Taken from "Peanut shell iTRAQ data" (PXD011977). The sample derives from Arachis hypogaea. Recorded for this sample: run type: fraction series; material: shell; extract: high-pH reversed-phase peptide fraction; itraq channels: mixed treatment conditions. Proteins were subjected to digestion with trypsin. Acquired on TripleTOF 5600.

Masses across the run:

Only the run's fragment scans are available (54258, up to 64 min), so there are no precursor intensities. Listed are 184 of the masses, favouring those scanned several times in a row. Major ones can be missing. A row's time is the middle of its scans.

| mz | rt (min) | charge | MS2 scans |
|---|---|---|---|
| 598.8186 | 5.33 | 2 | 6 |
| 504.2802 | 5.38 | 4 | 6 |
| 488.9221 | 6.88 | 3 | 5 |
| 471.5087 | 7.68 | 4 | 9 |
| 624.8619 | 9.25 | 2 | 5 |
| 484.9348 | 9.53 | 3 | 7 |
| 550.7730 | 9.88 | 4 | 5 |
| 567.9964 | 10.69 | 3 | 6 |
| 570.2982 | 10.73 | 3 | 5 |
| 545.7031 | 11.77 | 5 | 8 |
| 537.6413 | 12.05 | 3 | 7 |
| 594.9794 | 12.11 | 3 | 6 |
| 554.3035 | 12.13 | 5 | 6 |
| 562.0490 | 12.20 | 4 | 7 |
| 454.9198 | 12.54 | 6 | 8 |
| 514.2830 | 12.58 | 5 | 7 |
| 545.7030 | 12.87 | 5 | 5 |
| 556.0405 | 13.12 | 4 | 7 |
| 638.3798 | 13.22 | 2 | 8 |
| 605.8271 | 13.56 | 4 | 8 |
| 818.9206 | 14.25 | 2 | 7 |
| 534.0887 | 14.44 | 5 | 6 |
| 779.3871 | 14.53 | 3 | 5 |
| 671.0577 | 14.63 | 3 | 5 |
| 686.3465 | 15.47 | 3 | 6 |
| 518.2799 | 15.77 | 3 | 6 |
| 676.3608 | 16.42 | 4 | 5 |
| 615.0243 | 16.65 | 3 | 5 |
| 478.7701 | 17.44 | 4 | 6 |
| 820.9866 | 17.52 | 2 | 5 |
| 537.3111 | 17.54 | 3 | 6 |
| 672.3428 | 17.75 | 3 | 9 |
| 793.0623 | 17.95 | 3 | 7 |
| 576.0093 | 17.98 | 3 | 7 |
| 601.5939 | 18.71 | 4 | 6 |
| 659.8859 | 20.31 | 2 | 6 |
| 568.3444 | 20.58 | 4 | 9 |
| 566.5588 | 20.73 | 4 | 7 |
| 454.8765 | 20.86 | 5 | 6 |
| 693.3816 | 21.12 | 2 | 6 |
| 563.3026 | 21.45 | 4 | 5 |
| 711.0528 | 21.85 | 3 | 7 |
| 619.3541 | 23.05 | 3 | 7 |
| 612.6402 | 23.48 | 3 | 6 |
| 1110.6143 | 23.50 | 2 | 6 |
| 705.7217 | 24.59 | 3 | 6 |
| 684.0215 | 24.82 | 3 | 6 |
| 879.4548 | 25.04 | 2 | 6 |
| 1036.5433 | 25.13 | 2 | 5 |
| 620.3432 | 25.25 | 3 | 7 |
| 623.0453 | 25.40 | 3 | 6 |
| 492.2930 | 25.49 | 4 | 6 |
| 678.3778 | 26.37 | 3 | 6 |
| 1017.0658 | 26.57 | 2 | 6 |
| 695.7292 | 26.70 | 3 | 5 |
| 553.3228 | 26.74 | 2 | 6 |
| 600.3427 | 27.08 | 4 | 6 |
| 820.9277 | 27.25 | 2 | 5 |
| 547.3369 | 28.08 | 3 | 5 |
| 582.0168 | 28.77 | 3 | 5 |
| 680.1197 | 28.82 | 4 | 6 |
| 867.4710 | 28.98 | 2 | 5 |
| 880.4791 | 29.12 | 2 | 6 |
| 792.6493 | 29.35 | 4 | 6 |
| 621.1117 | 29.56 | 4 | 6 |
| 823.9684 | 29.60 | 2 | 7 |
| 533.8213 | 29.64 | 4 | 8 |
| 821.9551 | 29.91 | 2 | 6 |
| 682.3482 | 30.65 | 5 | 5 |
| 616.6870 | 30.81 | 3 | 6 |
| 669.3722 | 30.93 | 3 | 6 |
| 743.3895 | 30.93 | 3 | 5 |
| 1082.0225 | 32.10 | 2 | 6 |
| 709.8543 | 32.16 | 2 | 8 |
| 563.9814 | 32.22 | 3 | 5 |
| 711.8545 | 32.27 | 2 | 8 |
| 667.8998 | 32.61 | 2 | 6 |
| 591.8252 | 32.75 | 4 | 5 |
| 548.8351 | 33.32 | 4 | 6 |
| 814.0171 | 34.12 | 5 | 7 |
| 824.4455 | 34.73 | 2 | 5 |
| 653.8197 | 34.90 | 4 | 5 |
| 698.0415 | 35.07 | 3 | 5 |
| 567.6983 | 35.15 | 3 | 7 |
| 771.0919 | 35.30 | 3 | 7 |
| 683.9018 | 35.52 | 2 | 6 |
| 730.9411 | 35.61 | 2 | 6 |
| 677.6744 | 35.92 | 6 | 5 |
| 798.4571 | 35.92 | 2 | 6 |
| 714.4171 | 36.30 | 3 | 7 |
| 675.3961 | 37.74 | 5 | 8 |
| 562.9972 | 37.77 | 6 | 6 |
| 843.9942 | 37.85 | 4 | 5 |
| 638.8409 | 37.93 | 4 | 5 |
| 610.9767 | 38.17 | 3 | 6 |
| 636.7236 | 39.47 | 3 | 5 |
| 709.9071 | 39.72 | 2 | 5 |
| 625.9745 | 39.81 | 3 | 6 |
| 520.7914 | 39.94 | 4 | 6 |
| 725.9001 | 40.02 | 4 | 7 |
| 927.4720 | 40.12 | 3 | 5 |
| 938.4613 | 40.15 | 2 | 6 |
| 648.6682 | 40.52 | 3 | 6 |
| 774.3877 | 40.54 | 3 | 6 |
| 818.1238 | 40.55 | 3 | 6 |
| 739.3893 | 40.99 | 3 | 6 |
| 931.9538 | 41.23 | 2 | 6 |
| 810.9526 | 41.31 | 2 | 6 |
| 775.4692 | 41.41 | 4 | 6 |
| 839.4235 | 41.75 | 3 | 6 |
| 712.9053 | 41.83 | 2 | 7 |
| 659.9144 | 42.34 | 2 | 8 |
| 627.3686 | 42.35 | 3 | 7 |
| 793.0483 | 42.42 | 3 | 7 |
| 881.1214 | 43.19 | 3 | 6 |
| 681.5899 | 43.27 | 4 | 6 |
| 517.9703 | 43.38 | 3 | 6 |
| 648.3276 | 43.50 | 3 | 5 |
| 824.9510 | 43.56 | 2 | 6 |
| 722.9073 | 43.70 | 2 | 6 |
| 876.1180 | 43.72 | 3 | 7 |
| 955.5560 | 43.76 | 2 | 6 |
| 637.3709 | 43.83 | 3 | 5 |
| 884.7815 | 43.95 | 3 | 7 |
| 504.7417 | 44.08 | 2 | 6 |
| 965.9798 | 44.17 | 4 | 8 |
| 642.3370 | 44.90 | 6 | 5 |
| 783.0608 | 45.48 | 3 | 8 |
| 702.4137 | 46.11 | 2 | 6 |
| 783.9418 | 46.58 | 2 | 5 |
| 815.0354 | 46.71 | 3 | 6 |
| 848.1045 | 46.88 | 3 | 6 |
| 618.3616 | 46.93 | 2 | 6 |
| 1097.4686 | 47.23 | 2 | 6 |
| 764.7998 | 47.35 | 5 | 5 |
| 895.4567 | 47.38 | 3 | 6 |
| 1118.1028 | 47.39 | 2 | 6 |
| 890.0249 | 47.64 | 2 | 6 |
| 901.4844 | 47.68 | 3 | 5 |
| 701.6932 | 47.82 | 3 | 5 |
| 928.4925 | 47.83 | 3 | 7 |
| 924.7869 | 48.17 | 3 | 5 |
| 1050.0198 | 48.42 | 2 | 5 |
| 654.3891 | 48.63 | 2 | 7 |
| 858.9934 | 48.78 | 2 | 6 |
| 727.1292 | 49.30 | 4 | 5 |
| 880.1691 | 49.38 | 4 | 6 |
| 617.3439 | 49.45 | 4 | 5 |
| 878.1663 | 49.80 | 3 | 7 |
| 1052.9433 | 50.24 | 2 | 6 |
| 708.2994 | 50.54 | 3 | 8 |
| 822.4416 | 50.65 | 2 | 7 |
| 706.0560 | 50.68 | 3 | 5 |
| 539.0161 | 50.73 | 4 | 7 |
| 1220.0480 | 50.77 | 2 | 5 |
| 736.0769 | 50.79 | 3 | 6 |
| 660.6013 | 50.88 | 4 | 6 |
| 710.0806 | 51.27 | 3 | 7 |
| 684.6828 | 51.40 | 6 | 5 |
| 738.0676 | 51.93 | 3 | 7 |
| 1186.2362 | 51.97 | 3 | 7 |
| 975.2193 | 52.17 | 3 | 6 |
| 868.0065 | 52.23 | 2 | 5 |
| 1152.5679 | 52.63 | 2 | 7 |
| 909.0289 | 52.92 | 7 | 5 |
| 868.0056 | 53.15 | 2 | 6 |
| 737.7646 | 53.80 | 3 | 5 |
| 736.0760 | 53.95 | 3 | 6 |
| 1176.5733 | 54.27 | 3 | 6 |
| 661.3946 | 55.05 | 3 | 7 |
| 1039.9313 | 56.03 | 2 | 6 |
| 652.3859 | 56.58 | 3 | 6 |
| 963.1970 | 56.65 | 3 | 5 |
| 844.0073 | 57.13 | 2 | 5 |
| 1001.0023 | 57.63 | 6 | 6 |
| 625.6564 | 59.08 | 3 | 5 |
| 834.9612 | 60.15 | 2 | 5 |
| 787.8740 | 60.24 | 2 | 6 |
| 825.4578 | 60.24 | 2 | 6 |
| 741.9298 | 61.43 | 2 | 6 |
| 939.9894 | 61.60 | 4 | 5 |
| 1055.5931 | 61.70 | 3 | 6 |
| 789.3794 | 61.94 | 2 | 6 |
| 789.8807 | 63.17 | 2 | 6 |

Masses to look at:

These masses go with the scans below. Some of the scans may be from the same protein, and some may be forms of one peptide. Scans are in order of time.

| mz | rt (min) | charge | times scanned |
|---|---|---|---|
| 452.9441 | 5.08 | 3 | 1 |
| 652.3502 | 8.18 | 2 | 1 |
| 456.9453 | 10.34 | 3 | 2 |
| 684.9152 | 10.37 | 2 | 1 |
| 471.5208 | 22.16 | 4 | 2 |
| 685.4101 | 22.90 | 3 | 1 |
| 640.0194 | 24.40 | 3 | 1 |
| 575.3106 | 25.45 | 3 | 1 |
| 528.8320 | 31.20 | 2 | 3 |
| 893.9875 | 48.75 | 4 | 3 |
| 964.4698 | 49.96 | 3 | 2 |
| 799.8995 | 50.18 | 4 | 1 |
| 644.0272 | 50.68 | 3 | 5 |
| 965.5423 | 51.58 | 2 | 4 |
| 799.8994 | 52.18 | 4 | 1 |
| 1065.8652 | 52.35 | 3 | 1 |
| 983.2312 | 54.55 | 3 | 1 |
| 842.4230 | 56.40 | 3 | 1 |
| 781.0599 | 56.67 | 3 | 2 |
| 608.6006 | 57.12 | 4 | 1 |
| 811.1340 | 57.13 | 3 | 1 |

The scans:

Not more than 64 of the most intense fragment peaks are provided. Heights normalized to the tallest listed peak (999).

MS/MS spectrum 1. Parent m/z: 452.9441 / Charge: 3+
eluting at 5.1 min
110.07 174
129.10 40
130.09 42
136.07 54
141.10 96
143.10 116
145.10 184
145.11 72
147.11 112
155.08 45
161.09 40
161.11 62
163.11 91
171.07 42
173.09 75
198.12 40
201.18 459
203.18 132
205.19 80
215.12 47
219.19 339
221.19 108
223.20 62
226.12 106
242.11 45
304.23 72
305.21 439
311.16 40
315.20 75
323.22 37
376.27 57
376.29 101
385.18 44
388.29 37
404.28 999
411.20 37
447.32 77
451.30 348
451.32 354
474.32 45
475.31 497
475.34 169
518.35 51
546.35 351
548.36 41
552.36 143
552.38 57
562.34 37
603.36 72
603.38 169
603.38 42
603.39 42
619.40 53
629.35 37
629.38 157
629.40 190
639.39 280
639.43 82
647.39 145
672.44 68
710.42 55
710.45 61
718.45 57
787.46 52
Labelled peaks: y1 +K(itraq8) = 451.32; y2 +T = 552.36; y3 +S = 639.39; y4 +A = 710.45; b1 +(itraq8)-V = 404.28; b2 +A = 475.31; b3 +A = 546.35; b4 +T = 647.39; b5 +A = 718.45; b4-H2O = 629.40; b6-H2O = 787.46; a1 = 376.29; a2 = 447.32; a3 = 518.35
Proposed sequence: (itraq8)-VAATASTK(itraq8) [good]

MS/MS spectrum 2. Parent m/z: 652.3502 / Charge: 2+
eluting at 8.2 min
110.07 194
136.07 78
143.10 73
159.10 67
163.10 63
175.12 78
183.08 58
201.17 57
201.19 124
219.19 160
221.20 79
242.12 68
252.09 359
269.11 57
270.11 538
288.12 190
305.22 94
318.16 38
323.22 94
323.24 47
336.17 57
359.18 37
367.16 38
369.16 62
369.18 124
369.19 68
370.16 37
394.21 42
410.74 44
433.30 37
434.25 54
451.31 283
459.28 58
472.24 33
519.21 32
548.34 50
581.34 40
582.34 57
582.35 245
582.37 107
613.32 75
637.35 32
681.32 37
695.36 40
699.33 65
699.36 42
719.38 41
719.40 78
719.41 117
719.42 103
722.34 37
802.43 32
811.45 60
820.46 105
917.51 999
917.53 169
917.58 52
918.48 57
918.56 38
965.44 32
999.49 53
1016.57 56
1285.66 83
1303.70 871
Labelled peaks: y1 +K(itraq8) = 451.31; y2 +M = 582.35; y3 +H = 719.42; y4 +T = 820.46; y4²⁺ = 410.74; y5 +P = 917.51; y6 +V = 1016.57; b3 +(ac)-ASS = 288.12; b7 = 722.34; y4-H2O = 802.43; b2-H2O = 183.08; b3-H2O = 270.11; b4-H2O = 369.18; imm(H) = 110.07
Proposed sequence: (ac)-ASSVPTHMK(itraq8) [firm]

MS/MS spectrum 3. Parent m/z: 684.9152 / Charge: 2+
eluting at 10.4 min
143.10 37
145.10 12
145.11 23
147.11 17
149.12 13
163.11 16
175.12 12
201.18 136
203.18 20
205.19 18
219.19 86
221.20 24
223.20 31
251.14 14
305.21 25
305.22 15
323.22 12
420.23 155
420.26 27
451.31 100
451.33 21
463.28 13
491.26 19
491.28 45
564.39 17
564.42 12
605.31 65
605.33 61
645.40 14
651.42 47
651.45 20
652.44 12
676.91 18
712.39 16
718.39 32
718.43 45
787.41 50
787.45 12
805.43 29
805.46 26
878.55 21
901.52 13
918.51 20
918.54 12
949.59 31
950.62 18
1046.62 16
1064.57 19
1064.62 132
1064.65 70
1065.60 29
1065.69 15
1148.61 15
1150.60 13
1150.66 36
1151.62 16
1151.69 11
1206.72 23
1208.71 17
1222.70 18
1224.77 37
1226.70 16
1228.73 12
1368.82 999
Labelled peaks: y1 +K(itraq8) = 451.31; y2 +I = 564.39; y3 +S = 651.42; y5 +NI = 878.55; y6 +A = 949.59; b1 +(itraq8)-D = 420.23; b2 +A = 491.28; b3 +N = 605.33; b4 +I = 718.39; b5 +S = 805.43; b6 +I = 918.51; b5-H2O = 787.41; a2 = 463.28; parent = 1368.82
Proposed sequence: (itraq8)-DANISIK(itraq8) [firm]

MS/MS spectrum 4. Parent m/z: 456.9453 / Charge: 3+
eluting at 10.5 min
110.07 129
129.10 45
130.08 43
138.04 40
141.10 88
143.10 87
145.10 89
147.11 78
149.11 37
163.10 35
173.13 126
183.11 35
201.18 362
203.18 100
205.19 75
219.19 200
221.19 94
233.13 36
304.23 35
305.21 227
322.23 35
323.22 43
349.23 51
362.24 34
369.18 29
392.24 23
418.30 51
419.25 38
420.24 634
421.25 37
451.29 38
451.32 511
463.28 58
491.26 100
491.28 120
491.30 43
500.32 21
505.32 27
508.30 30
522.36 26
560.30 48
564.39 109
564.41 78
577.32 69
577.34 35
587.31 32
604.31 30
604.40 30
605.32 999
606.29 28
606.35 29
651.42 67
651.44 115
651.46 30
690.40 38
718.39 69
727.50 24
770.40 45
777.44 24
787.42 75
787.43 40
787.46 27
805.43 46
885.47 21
The same neutral mass as scan 3, at another charge and at about the same time. Recurring here: that scan's b1, b2, b3, b4, b5 and y1.
Labelled peaks: y1 +K(itraq8) = 451.32; y2 +I = 564.41; y3 +S = 651.44; b1 +(itraq8)-D = 420.24; b2 +A = 491.28; b3 +N = 605.32; b4 +I = 718.39; b5 +S = 805.43; b3-H2O = 587.31; b5-H2O = 787.42; a1 = 392.24; a2 = 463.28; a3 = 577.32; a5 = 777.44
Proposed sequence: (itraq8)-DANISIK(itraq8) [firm]

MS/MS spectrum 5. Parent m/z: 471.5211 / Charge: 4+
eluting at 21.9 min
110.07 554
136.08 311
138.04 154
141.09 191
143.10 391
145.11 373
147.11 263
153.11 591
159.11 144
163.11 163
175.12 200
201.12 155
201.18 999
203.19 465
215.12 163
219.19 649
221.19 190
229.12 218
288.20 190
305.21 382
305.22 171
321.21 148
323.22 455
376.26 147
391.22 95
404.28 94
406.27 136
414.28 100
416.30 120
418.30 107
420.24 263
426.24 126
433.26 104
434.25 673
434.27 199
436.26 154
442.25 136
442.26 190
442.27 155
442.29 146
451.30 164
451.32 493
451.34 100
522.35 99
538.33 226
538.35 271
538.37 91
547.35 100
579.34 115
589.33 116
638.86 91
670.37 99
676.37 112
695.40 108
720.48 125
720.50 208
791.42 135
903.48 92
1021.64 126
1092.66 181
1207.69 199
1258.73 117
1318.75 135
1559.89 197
Labelled peaks: y1 +K(itraq8) = 451.32; y3 +LR = 720.50; y6 +VSD = 1021.64; y7 +A = 1092.66; y8 +D = 1207.69; b1 +(itraq8)-E = 434.25; b2 +I = 547.35; b3 +E = 676.37; b4 +D = 791.42; y7-NH3²⁺ = 538.33; y9-H2O = 1318.75
Proposed sequence: (itraq8)-EIEDAVSDLRK(itraq8) [firm]

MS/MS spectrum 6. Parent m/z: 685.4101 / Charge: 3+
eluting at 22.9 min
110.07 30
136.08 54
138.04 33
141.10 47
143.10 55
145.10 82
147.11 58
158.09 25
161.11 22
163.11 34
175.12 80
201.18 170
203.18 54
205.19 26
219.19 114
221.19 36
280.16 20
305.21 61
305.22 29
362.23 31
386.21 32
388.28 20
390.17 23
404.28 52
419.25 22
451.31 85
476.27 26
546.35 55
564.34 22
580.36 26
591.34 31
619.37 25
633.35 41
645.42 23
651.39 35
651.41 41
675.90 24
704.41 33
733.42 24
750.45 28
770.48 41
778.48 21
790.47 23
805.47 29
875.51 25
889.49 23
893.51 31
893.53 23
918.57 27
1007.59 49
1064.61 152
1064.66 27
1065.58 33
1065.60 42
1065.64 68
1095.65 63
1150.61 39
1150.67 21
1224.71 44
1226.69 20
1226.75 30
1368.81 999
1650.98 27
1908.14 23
Labelled peaks: y1 +R = 175.12; y3 +YK(itraq8) = 770.48; y6 +PID = 1095.65; y11²⁺ = 790.47; y12 +A = 1650.98; b1 +(itraq8)-V = 404.28; b3 +AA = 546.35; b4 +V = 645.42; y1-NH3 = 158.09; imm(Y) = 136.08
Proposed sequence: (itraq8)-VAAVSLNPIDYK(itraq8)R [good]

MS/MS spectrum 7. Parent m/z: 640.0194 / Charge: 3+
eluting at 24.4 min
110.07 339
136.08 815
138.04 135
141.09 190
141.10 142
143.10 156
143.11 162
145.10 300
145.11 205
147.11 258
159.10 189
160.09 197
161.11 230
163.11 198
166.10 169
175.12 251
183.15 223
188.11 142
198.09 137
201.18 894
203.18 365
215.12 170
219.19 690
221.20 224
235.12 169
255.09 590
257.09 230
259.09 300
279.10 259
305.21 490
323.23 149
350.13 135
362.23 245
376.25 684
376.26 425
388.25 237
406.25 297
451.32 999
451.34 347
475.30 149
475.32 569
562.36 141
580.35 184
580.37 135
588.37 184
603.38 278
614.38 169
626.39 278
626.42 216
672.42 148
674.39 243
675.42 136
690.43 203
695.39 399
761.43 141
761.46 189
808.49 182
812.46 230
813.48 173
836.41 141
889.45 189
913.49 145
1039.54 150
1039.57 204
Labelled peaks: y1 +K(itraq8) = 451.32; y3 +DE = 695.39; b1 +(itraq8)-A = 376.25; b2 +V = 475.32; b3 +Q = 603.38; b5 +SA = 761.46; b7 +YD = 1039.54; y2-H2O = 562.36; AYD internal = 350.13; imm(Y) = 136.08; tag ion = 305.21
Proposed sequence: (itraq8)-AVQSAYDALDEK(itraq8) [firm]

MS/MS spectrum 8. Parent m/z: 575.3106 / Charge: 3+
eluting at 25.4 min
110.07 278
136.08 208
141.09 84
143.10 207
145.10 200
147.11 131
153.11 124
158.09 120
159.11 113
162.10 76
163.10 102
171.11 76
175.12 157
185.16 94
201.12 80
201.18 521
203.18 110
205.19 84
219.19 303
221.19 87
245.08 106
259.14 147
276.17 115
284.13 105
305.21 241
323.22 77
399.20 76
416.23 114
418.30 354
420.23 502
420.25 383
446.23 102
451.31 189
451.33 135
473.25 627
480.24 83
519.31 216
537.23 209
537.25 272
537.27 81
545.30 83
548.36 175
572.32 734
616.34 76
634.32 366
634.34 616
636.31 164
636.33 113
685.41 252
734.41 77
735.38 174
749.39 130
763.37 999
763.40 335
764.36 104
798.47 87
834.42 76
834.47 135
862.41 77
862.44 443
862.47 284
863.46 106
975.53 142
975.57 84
Labelled peaks: y1 +R = 175.12; y2 +T = 276.17; y5 +GGM(ox) = 537.25; y6 +V = 636.31; y7 +L = 749.39; y8 +L = 862.47; b1 +(itraq8)-D = 420.23; b2 +V = 519.31; b3 +D = 634.34; b4 +E = 763.37; b5 +V = 862.44; b6 +L = 975.53; y1-NH3 = 158.09; y2-NH3 = 259.14; y5-CH4SO = 473.25; b3-H2O = 616.34; a4 = 735.38; tag ion = 305.21
Proposed sequence: (itraq8)-DVDEVLLVGGM(ox)TR [firm]

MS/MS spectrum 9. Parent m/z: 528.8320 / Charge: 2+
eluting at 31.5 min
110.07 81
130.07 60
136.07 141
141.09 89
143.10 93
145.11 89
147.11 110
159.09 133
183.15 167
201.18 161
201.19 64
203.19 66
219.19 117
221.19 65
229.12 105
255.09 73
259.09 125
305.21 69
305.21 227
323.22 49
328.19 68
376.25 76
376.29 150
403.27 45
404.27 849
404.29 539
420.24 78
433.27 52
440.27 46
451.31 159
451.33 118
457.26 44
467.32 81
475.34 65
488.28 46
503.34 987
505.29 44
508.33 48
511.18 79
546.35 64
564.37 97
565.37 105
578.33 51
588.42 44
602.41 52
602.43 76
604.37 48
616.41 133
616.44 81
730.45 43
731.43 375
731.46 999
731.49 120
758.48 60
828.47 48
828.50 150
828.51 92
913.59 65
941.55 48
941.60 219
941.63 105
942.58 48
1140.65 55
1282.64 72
Labelled peaks: b1 +(itraq8)-V = 404.27; b2 +V = 503.34; b3 +I = 616.44; b4 +D = 731.46; b5 +P = 828.51; b6 +I = 941.60; a1 = 376.29; tag ion = 305.21
Proposed sequence: (itraq8)-VVIDPIP [good]

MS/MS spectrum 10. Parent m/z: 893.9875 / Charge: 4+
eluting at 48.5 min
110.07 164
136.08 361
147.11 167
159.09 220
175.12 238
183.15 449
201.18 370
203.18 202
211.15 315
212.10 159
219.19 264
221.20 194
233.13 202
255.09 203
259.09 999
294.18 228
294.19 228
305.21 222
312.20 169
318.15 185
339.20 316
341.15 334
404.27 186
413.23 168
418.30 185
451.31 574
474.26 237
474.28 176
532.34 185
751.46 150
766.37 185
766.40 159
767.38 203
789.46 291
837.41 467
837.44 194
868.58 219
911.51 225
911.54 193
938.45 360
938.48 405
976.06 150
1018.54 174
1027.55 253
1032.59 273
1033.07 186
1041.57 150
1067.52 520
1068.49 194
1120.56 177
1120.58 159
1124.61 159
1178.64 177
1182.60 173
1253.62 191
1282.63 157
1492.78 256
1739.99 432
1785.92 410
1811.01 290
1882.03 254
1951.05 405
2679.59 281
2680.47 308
Labelled peaks: y1 +R = 175.12; y4 +GLE = 474.26; y6 +YE = 766.37; y7 +A = 837.41; y8 +T = 938.45; y9 +E = 1067.52; b13 = 1739.99; b14 +A = 1811.01; b15 +A = 1882.03; b17²⁺ +SL = 1041.57; y15-H2O²⁺ = 837.44; b16-H2O = 1951.05; b17-H2O²⁺ = 1032.59; b17-NH3²⁺ = 1033.07; imm(H) = 110.07; imm(Y) = 136.08; tag ion = 305.21
Proposed sequence: LLAHK(itraq8)PQNLSFGEAASLPLTIETAYEGLER [good]

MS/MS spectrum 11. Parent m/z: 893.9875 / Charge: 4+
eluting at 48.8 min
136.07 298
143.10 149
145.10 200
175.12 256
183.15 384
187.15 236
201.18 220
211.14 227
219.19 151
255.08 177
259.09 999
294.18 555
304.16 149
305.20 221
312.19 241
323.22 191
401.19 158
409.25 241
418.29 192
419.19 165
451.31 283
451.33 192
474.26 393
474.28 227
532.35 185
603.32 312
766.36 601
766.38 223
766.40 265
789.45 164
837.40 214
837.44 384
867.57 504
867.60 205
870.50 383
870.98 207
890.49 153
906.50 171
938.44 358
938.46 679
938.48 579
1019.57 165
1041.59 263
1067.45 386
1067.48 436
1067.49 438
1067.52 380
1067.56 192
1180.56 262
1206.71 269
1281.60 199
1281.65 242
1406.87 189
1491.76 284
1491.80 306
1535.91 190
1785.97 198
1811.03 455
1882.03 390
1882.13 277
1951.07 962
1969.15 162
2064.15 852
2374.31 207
Same precursor as scan 10 and at about the same time. Shared peaks include scan 10's b15, b17²⁺, y1, y4, y6, y7, y8 and y9.
Labelled peaks: y1 +R = 175.12; y2 +E = 304.16; y4 +GL = 474.26; y5 +E = 603.32; y6 +Y = 766.38; y7 +A = 837.40; y8 +T = 938.46; y9 +E = 1067.49; y10 +I = 1180.56; y11 +T = 1281.65; y13 +PL = 1491.76; b5 = 867.57; b8 +PQN = 1206.71; b10 +LS = 1406.87; b13²⁺ +FGE = 870.50; b14 +A = 1811.03; b15 +A = 1882.03; b17²⁺ +SL = 1041.59; y15-H2O²⁺ = 837.44; b11-H2O = 1535.91; b16-H2O = 1951.07; b17-H2O = 2064.15; LP-CO internal = 183.15; LP internal = 211.14; PLT-H2O internal = 294.18; PLT internal = 312.19; imm(Y) = 136.07
Proposed sequence: LLAHK(itraq8)PQNLSFGEAASLPLTIETAYEGLER [firm]

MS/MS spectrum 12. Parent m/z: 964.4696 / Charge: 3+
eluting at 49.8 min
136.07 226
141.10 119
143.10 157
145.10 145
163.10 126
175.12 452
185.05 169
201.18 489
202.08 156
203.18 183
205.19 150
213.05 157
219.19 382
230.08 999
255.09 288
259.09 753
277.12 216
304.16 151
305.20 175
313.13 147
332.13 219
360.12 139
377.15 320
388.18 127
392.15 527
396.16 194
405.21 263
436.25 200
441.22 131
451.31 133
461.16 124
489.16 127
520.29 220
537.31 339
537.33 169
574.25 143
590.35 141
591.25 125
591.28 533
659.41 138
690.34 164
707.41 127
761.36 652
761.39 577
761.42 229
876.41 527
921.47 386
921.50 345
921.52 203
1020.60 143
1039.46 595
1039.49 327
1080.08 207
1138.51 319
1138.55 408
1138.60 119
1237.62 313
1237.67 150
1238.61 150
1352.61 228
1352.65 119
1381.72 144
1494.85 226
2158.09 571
Labelled peaks: y1 +R = 175.12; y2 +E = 304.16; y3 +T = 405.21; y5 +GE = 591.28; y6 +V = 690.34; y8 +DA = 876.41; y9 +Y = 1039.46; y10 +V = 1138.55; y11 +V = 1237.62; y12 +D = 1352.65; y16 = 2158.09; b2 +DN = 230.08; b3 +F = 377.15; y3-NH3 = 388.18; y5-NH3 = 574.25; b2-NH3 = 213.05; b3-NH3 = 360.12; b4-NH3 = 489.16; b10-H2O²⁺ = 761.39; a2 = 202.08; FED internal = 392.15; PEK(itraq8) internal = 659.41; PEK(itraq8)FD internal = 921.50; imm(Y) = 136.07
Proposed sequence: DNFEDLPEK(itraq8)FDVVYDAVGETER [firm]

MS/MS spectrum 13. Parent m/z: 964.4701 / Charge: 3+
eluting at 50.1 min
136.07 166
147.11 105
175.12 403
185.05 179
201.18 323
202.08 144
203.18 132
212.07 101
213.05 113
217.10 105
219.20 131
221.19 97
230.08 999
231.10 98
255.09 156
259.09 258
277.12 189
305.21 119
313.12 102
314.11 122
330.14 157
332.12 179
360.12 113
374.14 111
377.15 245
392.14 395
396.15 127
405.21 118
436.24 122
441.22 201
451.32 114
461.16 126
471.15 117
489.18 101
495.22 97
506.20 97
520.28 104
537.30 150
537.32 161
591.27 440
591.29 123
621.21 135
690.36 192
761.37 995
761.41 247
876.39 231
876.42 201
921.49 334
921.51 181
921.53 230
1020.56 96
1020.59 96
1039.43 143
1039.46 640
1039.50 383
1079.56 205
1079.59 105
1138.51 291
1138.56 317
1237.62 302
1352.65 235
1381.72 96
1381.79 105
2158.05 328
The same precursor as scan 12 and at about the same time. The peaks in common include scan 12's y3, y5, y6, y8, y9, y10, y11 and y12.
Labelled peaks: y1 +R = 175.12; y3 +TE = 405.21; y5 +GE = 591.27; y6 +V = 690.36; y7 +A = 761.37; y8 +D = 876.39; y9 +Y = 1039.46; y10 +V = 1138.56; y11 +V = 1237.62; y12 +D = 1352.65; y16²⁺ = 1079.56; b2 +DN = 230.08; b3 +F = 377.15; b4 +E = 506.20; b5 +D = 621.21; b2-H2O = 212.07; b2-NH3 = 213.05; b3-NH3 = 360.12; a2 = 202.08; ET internal = 231.10; FE internal = 277.12; FED-H2O internal = 374.14; FED internal = 392.14; imm(Y) = 136.07; tag ion = 305.21
Proposed sequence: DNFEDLPEK(itraq8)FDVVYDAVGETER [firm]

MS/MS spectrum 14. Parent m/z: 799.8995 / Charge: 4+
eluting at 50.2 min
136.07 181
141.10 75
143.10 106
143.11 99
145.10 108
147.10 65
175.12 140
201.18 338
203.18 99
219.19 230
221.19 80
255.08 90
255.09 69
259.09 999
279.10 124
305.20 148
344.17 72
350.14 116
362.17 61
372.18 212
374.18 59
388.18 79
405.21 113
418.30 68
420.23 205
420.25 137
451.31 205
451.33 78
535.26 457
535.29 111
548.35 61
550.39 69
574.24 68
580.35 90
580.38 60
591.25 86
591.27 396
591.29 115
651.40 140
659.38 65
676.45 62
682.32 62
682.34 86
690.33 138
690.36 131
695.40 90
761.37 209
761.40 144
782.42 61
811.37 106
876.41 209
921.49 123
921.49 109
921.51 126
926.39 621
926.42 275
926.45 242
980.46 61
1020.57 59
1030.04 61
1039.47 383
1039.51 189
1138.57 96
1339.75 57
Compared with scan 13, the neutral mass is about 305.18 Da heavier. The peaks in common include that scan's y1, y3, y5 and y7. Shifted by that mass: that scan's b2 to 535.26, b3 to 682.34, b4 to 811.37.
Labelled peaks: y1 +R = 175.12; y3 +TE = 405.21; y5 +GE = 591.27; y6 +V = 690.33; y7 +A = 761.37; y8 +D = 876.41; y21³⁺ = 926.45; b2 +(itraq8)-DN(deam) = 535.26; b3 +F = 682.34; b4 +E = 811.37; b5 +D = 926.42; b6 +L = 1039.47; b12²⁺ = 1030.04; y3-NH3 = 388.18; y5-NH3 = 574.24; YDA internal = 350.14; FDV internal = 362.17; K(itraq8)FD internal = 695.40; PEK(itraq8)FD internal = 921.49; PEK(itraq8)FDV internal = 1020.57; imm(Y) = 136.07
Proposed sequence: (itraq8)-DN(deam)FEDLPEK(itraq8)FDVVYDAVGETER [firm]

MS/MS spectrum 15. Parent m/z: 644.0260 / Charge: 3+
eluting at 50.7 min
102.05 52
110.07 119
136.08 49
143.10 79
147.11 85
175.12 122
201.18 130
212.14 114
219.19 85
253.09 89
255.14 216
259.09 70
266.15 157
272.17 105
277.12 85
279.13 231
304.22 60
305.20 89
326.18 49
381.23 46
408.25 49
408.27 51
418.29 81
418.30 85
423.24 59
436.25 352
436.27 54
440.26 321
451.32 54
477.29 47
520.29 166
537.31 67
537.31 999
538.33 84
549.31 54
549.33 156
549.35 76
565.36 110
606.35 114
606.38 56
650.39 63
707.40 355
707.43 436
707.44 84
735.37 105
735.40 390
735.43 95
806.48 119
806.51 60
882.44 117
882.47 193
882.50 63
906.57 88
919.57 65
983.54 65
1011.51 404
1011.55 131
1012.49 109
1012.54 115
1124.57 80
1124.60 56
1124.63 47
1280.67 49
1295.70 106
Labelled peaks: y1 +R = 175.12; y2 +P = 272.17; y4 +PA = 440.26; y5 +P = 537.31; y6 +I = 650.39; y7 +G = 707.43; y8 +V = 806.48; y9 +L = 919.57; b1 +(itraq8)-M = 436.25; b2 +L = 549.33; b3 +G = 606.35; b4 +E = 735.40; b5 +F = 882.47; b6 +E = 1011.51; b7 +L = 1124.60; b9 +VG = 1280.67; y2-NH3 = 255.14; y3-NH3 = 326.18; y4-NH3 = 423.24; y5-NH3 = 520.29; a1 = 408.25; a4 = 707.40; PPA internal = 266.15; imm(E) = 102.05
Proposed sequence: (itraq8)-MLGEFELVGIPPAPR [firm]

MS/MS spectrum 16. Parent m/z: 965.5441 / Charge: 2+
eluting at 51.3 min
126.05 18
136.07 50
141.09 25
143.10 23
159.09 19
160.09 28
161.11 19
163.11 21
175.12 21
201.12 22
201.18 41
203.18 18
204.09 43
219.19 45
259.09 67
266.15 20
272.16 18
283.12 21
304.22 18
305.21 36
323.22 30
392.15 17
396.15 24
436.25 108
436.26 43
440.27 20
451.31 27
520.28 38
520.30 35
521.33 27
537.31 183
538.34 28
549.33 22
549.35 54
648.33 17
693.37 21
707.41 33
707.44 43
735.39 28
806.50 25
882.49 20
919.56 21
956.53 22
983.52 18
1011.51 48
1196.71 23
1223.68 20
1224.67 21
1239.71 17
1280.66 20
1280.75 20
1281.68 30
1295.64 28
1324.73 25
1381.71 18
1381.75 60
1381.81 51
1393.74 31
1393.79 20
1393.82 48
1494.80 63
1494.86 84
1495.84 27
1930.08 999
The same neutral mass as scan 15, in a different charge state. The peaks in common include that scan's b4, b6, b9, y1, y4, y5, y7 and y9.
Labelled peaks: y1 +R = 175.12; y4 +PAP = 440.27; y5 +P = 537.31; y7 +GI = 707.41; y8 +V = 806.50; y9 +L = 919.56; y12 +EFE = 1324.73; y13 +G = 1381.75; y14 +L = 1494.80; b1 +(itraq8)-M = 436.25; b2 +L = 549.35; b4 +GE = 735.39; b6 +FE = 1011.51; b8 +LV = 1223.68; b9 +G = 1280.66; b10 +I = 1393.79; y5-NH3 = 520.28; a2 = 521.33; a6 = 983.52; parent-H2O²⁺ = 956.53; parent = 1930.08; PPA internal = 266.15
Proposed sequence: (itraq8)-MLGEFELVGIPPAPR [firm]

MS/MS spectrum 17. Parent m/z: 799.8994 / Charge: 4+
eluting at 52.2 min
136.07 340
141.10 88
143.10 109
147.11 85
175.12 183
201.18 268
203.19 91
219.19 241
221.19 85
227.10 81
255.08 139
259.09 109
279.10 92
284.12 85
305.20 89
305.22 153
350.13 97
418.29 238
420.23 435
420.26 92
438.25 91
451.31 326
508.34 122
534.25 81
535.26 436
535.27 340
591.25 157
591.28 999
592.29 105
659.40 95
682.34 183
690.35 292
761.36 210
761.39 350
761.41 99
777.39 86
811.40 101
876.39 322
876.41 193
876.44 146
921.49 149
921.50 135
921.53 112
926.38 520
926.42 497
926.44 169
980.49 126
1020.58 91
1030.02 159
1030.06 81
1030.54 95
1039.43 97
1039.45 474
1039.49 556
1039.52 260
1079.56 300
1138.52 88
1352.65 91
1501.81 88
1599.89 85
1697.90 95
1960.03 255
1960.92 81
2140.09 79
The same precursor as scan 14, but 2 min later. The peaks in common include scan 14's b3, b5, b6, b12²⁺, y1, y5, y8 and y21³⁺.
Labelled peaks: y1 +R = 175.12; y4 +ETE = 534.25; y5 +G = 591.28; y6 +V = 690.35; y7 +A = 761.39; y8 +D = 876.41; y9 +Y = 1039.45; y10 +V = 1138.52; y12 +DV = 1352.65; y21³⁺ = 926.44; b1 +(itraq8)-D = 420.23; b2 +N(deam) = 535.27; b3 +F = 682.34; b5 +ED = 926.42; b6 +L = 1039.49; b9 +PEK(itraq8) = 1697.90; b11²⁺ +FD = 980.49; b12²⁺ +V = 1030.02; b13²⁺ +V = 1079.56; b13-H2O = 2140.09; PE internal = 227.10; PEK(itraq8) internal = 659.40; PEK(itraq8)FD internal = 921.50; PEK(itraq8)FDV internal = 1020.58; imm(Y) = 136.07
Proposed sequence: (itraq8)-DN(deam)FEDLPEK(itraq8)FDVVYDAVGETER [firm]

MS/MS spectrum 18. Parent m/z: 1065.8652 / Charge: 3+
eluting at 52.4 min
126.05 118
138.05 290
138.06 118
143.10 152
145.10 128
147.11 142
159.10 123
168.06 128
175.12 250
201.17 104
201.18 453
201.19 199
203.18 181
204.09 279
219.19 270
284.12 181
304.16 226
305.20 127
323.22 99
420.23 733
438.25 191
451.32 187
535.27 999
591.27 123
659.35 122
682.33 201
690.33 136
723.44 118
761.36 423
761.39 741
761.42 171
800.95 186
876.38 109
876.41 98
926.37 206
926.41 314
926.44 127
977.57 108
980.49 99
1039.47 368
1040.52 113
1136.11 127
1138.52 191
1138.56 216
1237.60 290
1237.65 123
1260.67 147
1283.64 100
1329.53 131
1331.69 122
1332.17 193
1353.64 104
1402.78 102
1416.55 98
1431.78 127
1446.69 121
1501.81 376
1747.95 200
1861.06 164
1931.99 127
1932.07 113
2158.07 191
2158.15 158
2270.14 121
Relative to scan 13, the neutral mass is about 304.19 Da heavier. Shared peaks include scan 13's y1, y5, y7, y9, y10 and y11.
Labelled peaks: y1 +R = 175.12; y2 +E = 304.16; y5 +GET = 591.27; y6 +V = 690.33; y7 +A = 761.39; y8 +D = 876.41; y9 +Y = 1039.47; y10 +V = 1138.56; y11 +V = 1237.60; y14 +K(itraq8)FD = 1931.99; y16 +PE = 2158.07; y17²⁺ +L = 1136.11; b1 +(itraq8)-D = 420.23; b18²⁺ = 1331.69
Proposed sequence: (itraq8)-DNFEDLPEK(itraq8)FDVVYDAVGETER [firm]

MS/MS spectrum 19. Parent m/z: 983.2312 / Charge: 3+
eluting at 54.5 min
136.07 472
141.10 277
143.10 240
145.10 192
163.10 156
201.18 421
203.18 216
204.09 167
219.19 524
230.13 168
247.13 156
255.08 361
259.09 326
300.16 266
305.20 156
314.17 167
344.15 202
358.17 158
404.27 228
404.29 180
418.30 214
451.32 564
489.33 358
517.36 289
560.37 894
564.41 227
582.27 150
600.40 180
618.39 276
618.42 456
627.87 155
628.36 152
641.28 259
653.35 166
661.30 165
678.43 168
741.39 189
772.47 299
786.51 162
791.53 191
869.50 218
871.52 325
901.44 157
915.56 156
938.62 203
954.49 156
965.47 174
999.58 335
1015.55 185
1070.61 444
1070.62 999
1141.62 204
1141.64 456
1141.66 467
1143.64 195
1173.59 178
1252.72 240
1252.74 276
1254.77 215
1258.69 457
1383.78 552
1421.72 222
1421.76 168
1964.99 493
Labelled peaks: y1 +K(itraq8) = 451.32; y2 +L = 564.41; y3 +N = 678.43; y4 +I = 791.53; y8 = 1252.72; b2 +(itraq8)-AL = 489.33; b3 +A = 560.37; b6 +PDV = 871.52; b7 +Q = 999.58; b8 +A = 1070.62; b9 +A = 1141.64; b11 +LE = 1383.78; LGE internal = 300.16
Proposed sequence: (itraq8)-ALAPDVQAALEAQLGEQFINLK(itraq8) [firm]

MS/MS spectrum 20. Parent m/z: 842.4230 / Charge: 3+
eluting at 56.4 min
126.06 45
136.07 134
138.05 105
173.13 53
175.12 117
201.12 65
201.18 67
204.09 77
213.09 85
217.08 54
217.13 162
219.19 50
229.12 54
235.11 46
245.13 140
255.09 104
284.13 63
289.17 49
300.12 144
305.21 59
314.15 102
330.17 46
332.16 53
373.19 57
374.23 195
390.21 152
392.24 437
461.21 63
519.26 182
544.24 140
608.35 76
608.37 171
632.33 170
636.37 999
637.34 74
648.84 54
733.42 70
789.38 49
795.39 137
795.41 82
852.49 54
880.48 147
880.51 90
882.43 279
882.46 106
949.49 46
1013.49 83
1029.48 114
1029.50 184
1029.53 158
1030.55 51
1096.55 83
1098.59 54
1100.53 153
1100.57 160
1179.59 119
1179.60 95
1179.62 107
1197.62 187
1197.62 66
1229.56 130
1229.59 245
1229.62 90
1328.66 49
Labelled peaks: y1 +R = 175.12; y2 +N = 289.17; y3 +T = 390.21; y4 +E = 519.26; y5 +L = 632.33; y6 +Y = 795.39; y7 +S = 882.43; y8 +F = 1029.50; y9 +A = 1100.53; y10 +E = 1229.59; y11 +V = 1328.66; b1 +(itraq8)-S = 392.24; b3 +PF = 636.37; b4 +P = 733.42; b5 +F = 880.48; b7 +SE = 1096.55; b8 +T = 1197.62; y3-NH3 = 373.19; b6-H2O = 949.49; b8-H2O = 1179.60; a3 = 608.37; a5 = 852.49; TV-CO internal = 173.13; TV internal = 201.12; SE internal = 217.08; PF-CO internal = 217.13; VE internal = 229.12; FS internal = 235.11; PF internal = 245.13; PFS-H2O internal = 314.15; ETV internal = 330.17; PFS internal = 332.16; imm(Y) = 136.07; tag ion = 305.21
Proposed sequence: (itraq8)-SPFPFSETVEAFSYLETNR [firm]

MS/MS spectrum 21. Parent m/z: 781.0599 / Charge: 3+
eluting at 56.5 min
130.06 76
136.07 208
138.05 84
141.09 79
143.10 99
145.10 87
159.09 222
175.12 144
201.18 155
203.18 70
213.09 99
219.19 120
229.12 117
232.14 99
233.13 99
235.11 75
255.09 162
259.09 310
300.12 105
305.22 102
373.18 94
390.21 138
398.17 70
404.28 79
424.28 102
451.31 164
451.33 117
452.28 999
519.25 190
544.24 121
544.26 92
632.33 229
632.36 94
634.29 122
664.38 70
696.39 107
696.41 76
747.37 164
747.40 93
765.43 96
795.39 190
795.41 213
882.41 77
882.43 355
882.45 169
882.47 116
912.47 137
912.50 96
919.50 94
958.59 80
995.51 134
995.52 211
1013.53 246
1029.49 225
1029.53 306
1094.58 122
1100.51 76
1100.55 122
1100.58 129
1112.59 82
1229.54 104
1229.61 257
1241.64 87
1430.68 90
Compared with scan 20, this peptide measures about 184.09 Da lighter. The peaks in common include scan 20's y1, y3, y4, y5, y6, y7, y8 and y9. Shifted by that mass: scan 20's b3 to 452.28 (b1 here), b5 to 696.39 (b3 here), b7 to 912.47 (b5 here), b8 to 1013.53 (b6 here).
Labelled peaks: y1 +R = 175.12; y3 +TN = 390.21; y4 +E = 519.25; y5 +L = 632.33; y6 +Y = 795.39; y7 +S = 882.43; y8 +F = 1029.49; y9 +A = 1100.55; b1 +(itraq8)-F = 452.28; b3 +PF = 696.39; b5 +SE = 912.47; b6 +T = 1013.53; b7 +V = 1112.59; b8 +E = 1241.64; y3-NH3 = 373.18; b4-H2O = 765.43; b6-H2O = 995.51; b7-H2O = 1094.58; VE internal = 229.12; FS internal = 235.11; imm(Y) = 136.07
Proposed sequence: (itraq8)-FPFSETVEAFSYLETNR [firm]

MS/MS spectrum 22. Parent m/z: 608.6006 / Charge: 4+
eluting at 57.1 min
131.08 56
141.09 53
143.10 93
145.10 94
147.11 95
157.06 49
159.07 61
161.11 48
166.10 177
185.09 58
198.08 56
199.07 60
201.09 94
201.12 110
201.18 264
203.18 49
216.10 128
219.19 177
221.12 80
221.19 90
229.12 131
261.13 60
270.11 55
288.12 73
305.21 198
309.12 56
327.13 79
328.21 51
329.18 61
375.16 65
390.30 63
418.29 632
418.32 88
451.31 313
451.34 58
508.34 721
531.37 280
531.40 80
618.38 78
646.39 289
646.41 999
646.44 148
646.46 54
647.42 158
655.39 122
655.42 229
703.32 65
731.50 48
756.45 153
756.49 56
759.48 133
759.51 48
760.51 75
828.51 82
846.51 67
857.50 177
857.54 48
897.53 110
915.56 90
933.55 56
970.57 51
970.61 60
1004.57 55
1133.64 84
Labelled peaks: y1 +K(itraq8) = 451.31; y2 +G = 508.34; y3 +F = 655.42; y3²⁺ = 328.21; y4 +T = 756.45; y5 +T = 857.50; y6 +L = 970.57; b1 +(itraq8)-L = 418.29; b2 +L = 531.37; b3 +D = 646.41; b4 +I = 759.48; b5 +S = 846.51; b6 +S = 933.55; b7 +A = 1004.57; b8 +E = 1133.64; b5-H2O = 828.51; a1 = 390.30; SA-CO internal = 131.08; SA internal = 159.07; AE internal = 201.09; SQ internal = 216.10; LD internal = 229.12; SAE-H2O internal = 270.11; SAE internal = 288.12; SQL internal = 329.18
Proposed sequence: (itraq8)-LLDISSAESQLLTTFGK(itraq8) [firm]

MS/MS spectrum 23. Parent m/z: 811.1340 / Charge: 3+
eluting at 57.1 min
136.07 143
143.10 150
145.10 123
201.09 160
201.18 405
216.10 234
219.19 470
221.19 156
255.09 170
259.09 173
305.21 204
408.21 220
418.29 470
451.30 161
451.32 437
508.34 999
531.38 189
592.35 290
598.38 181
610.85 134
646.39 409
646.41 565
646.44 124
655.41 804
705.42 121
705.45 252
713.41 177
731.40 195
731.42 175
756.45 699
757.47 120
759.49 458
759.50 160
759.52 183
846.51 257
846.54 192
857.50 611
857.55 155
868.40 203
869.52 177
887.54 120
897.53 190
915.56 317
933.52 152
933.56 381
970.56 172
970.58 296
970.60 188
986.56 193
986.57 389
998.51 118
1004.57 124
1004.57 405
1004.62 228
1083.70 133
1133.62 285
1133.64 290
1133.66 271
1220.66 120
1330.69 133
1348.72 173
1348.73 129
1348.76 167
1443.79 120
Same neutral mass as scan 22, in a different charge state and at about the same time. The peaks in common include that scan's b6, b8, y1, y2, y3, y4, y5 and y6.
Labelled peaks: y1 +K(itraq8) = 451.32; y2 +G = 508.34; y3 +F = 655.41; y4 +T = 756.45; y5 +T = 857.50; y6 +L = 970.58; b1 +(itraq8)-L = 418.29; b2 +L = 531.38; b3 +D = 646.41; b4 +I = 759.49; b5 +S = 846.54; b6 +S = 933.56; b8 +AE = 1133.64; b9 +S = 1220.66; b10 +Q = 1348.73; b6-H2O = 915.56; b7-H2O = 986.57; b10-H2O = 1330.69; b11-H2O = 1443.79; AE internal = 201.09; SQ internal = 216.10; tag ion = 305.21
Proposed sequence: (itraq8)-LLDISSAESQLLTTFGK(itraq8) [firm]

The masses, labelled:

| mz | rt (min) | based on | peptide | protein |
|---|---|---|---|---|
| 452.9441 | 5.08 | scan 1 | (itraq8)-VAATASTK(itraq8) | Enoyl reductase (ER) domain-containing protein (A0A445CUR8) |
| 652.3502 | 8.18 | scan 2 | (ac)-ASSVPTHMK(itraq8) | a variant or close relative of Enoyl reductase (ER) domain-containing protein (A0A445CUR8) |
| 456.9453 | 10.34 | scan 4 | (itraq8)-DANISIK(itraq8) | Heat shock 70 kDa protein, mitochondrial (A0A445BAR6) |
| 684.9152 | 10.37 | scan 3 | (itraq8)-DANISIK(itraq8) | Heat shock 70 kDa protein, mitochondrial (A0A445BAR6) |
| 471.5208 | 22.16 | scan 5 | (itraq8)-EIEDAVSDLRK(itraq8) | a variant or close relative of Heat shock 70 kDa protein, mitochondrial (A0A445BAR6) |
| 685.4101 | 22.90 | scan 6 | (itraq8)-VAAVSLNPIDYK(itraq8)R | Enoyl reductase (ER) domain-containing protein (A0A445CUR8) |
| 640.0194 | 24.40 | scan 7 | (itraq8)-AVQSAYDALDEK(itraq8) | Heat shock 70 kDa protein, mitochondrial (A0A445BAR6) |
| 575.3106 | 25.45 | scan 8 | (itraq8)-DVDEVLLVGGM(ox)TR | Heat shock 70 kDa protein, mitochondrial (A0A445BAR6) |
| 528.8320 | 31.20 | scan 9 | (itraq8)-VVIDPIP | Enoyl reductase (ER) domain-containing protein (A0A445CUR8) |
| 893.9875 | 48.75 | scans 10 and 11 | LLAHK(itraq8)PQNLSFGEAASLPLTIETAYEGLER | Enoyl reductase (ER) domain-containing protein (A0A445CUR8) |
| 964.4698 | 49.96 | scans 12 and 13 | DNFEDLPEK(itraq8)FDVVYDAVGETER | Enoyl reductase (ER) domain-containing protein (A0A445CUR8) |
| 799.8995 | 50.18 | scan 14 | (itraq8)-DN(deam)FEDLPEK(itraq8)FDVVYDAVGETER | Enoyl reductase (ER) domain-containing protein (A0A445CUR8) |
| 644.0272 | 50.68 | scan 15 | (itraq8)-MLGEFELVGIPPAPR | Heat shock 70 kDa protein, mitochondrial (A0A445BAR6) |
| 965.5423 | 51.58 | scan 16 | (itraq8)-MLGEFELVGIPPAPR | Heat shock 70 kDa protein, mitochondrial (A0A445BAR6) |
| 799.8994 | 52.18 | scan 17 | (itraq8)-DN(deam)FEDLPEK(itraq8)FDVVYDAVGETER | Enoyl reductase (ER) domain-containing protein (A0A445CUR8) |
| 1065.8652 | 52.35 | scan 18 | (itraq8)-DNFEDLPEK(itraq8)FDVVYDAVGETER | Enoyl reductase (ER) domain-containing protein (A0A445CUR8) |
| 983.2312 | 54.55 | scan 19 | (itraq8)-ALAPDVQAALEAQLGEQFINLK(itraq8) | Heat shock 70 kDa protein, mitochondrial (A0A445BAR6) |
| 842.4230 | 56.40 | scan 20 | (itraq8)-SPFPFSETVEAFSYLETNR | Enoyl reductase (ER) domain-containing protein (A0A445CUR8) |
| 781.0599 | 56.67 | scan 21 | (itraq8)-FPFSETVEAFSYLETNR | Enoyl reductase (ER) domain-containing protein (A0A445CUR8) |
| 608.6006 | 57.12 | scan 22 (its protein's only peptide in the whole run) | (itraq8)-LLDISSAESQLLTTFGK(itraq8) | Serine/threonine-protein phosphatase 6 regulatory subunit (A0A445DIS0) (rests on one peptide) |
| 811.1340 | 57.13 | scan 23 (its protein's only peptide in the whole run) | (itraq8)-LLDISSAESQLLTTFGK(itraq8) | Serine/threonine-protein phosphatase 6 regulatory subunit (A0A445DIS0) (rests on one peptide) |

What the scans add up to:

- Scans 1, 2, 6, 9, 10, 11, 12, 13, 14, 17, 18, 20 and 21: 8 peptides of Enoyl reductase (ER) domain-containing protein (Ahy_A06g029967, A0A445CUR8) or of its close relatives.
- Scans 3, 4, 5, 7, 8, 15, 16 and 19: 6 peptides of Heat shock 70 kDa protein, mitochondrial (Ahy_A10g050887, A0A445BAR6) or of its close relatives.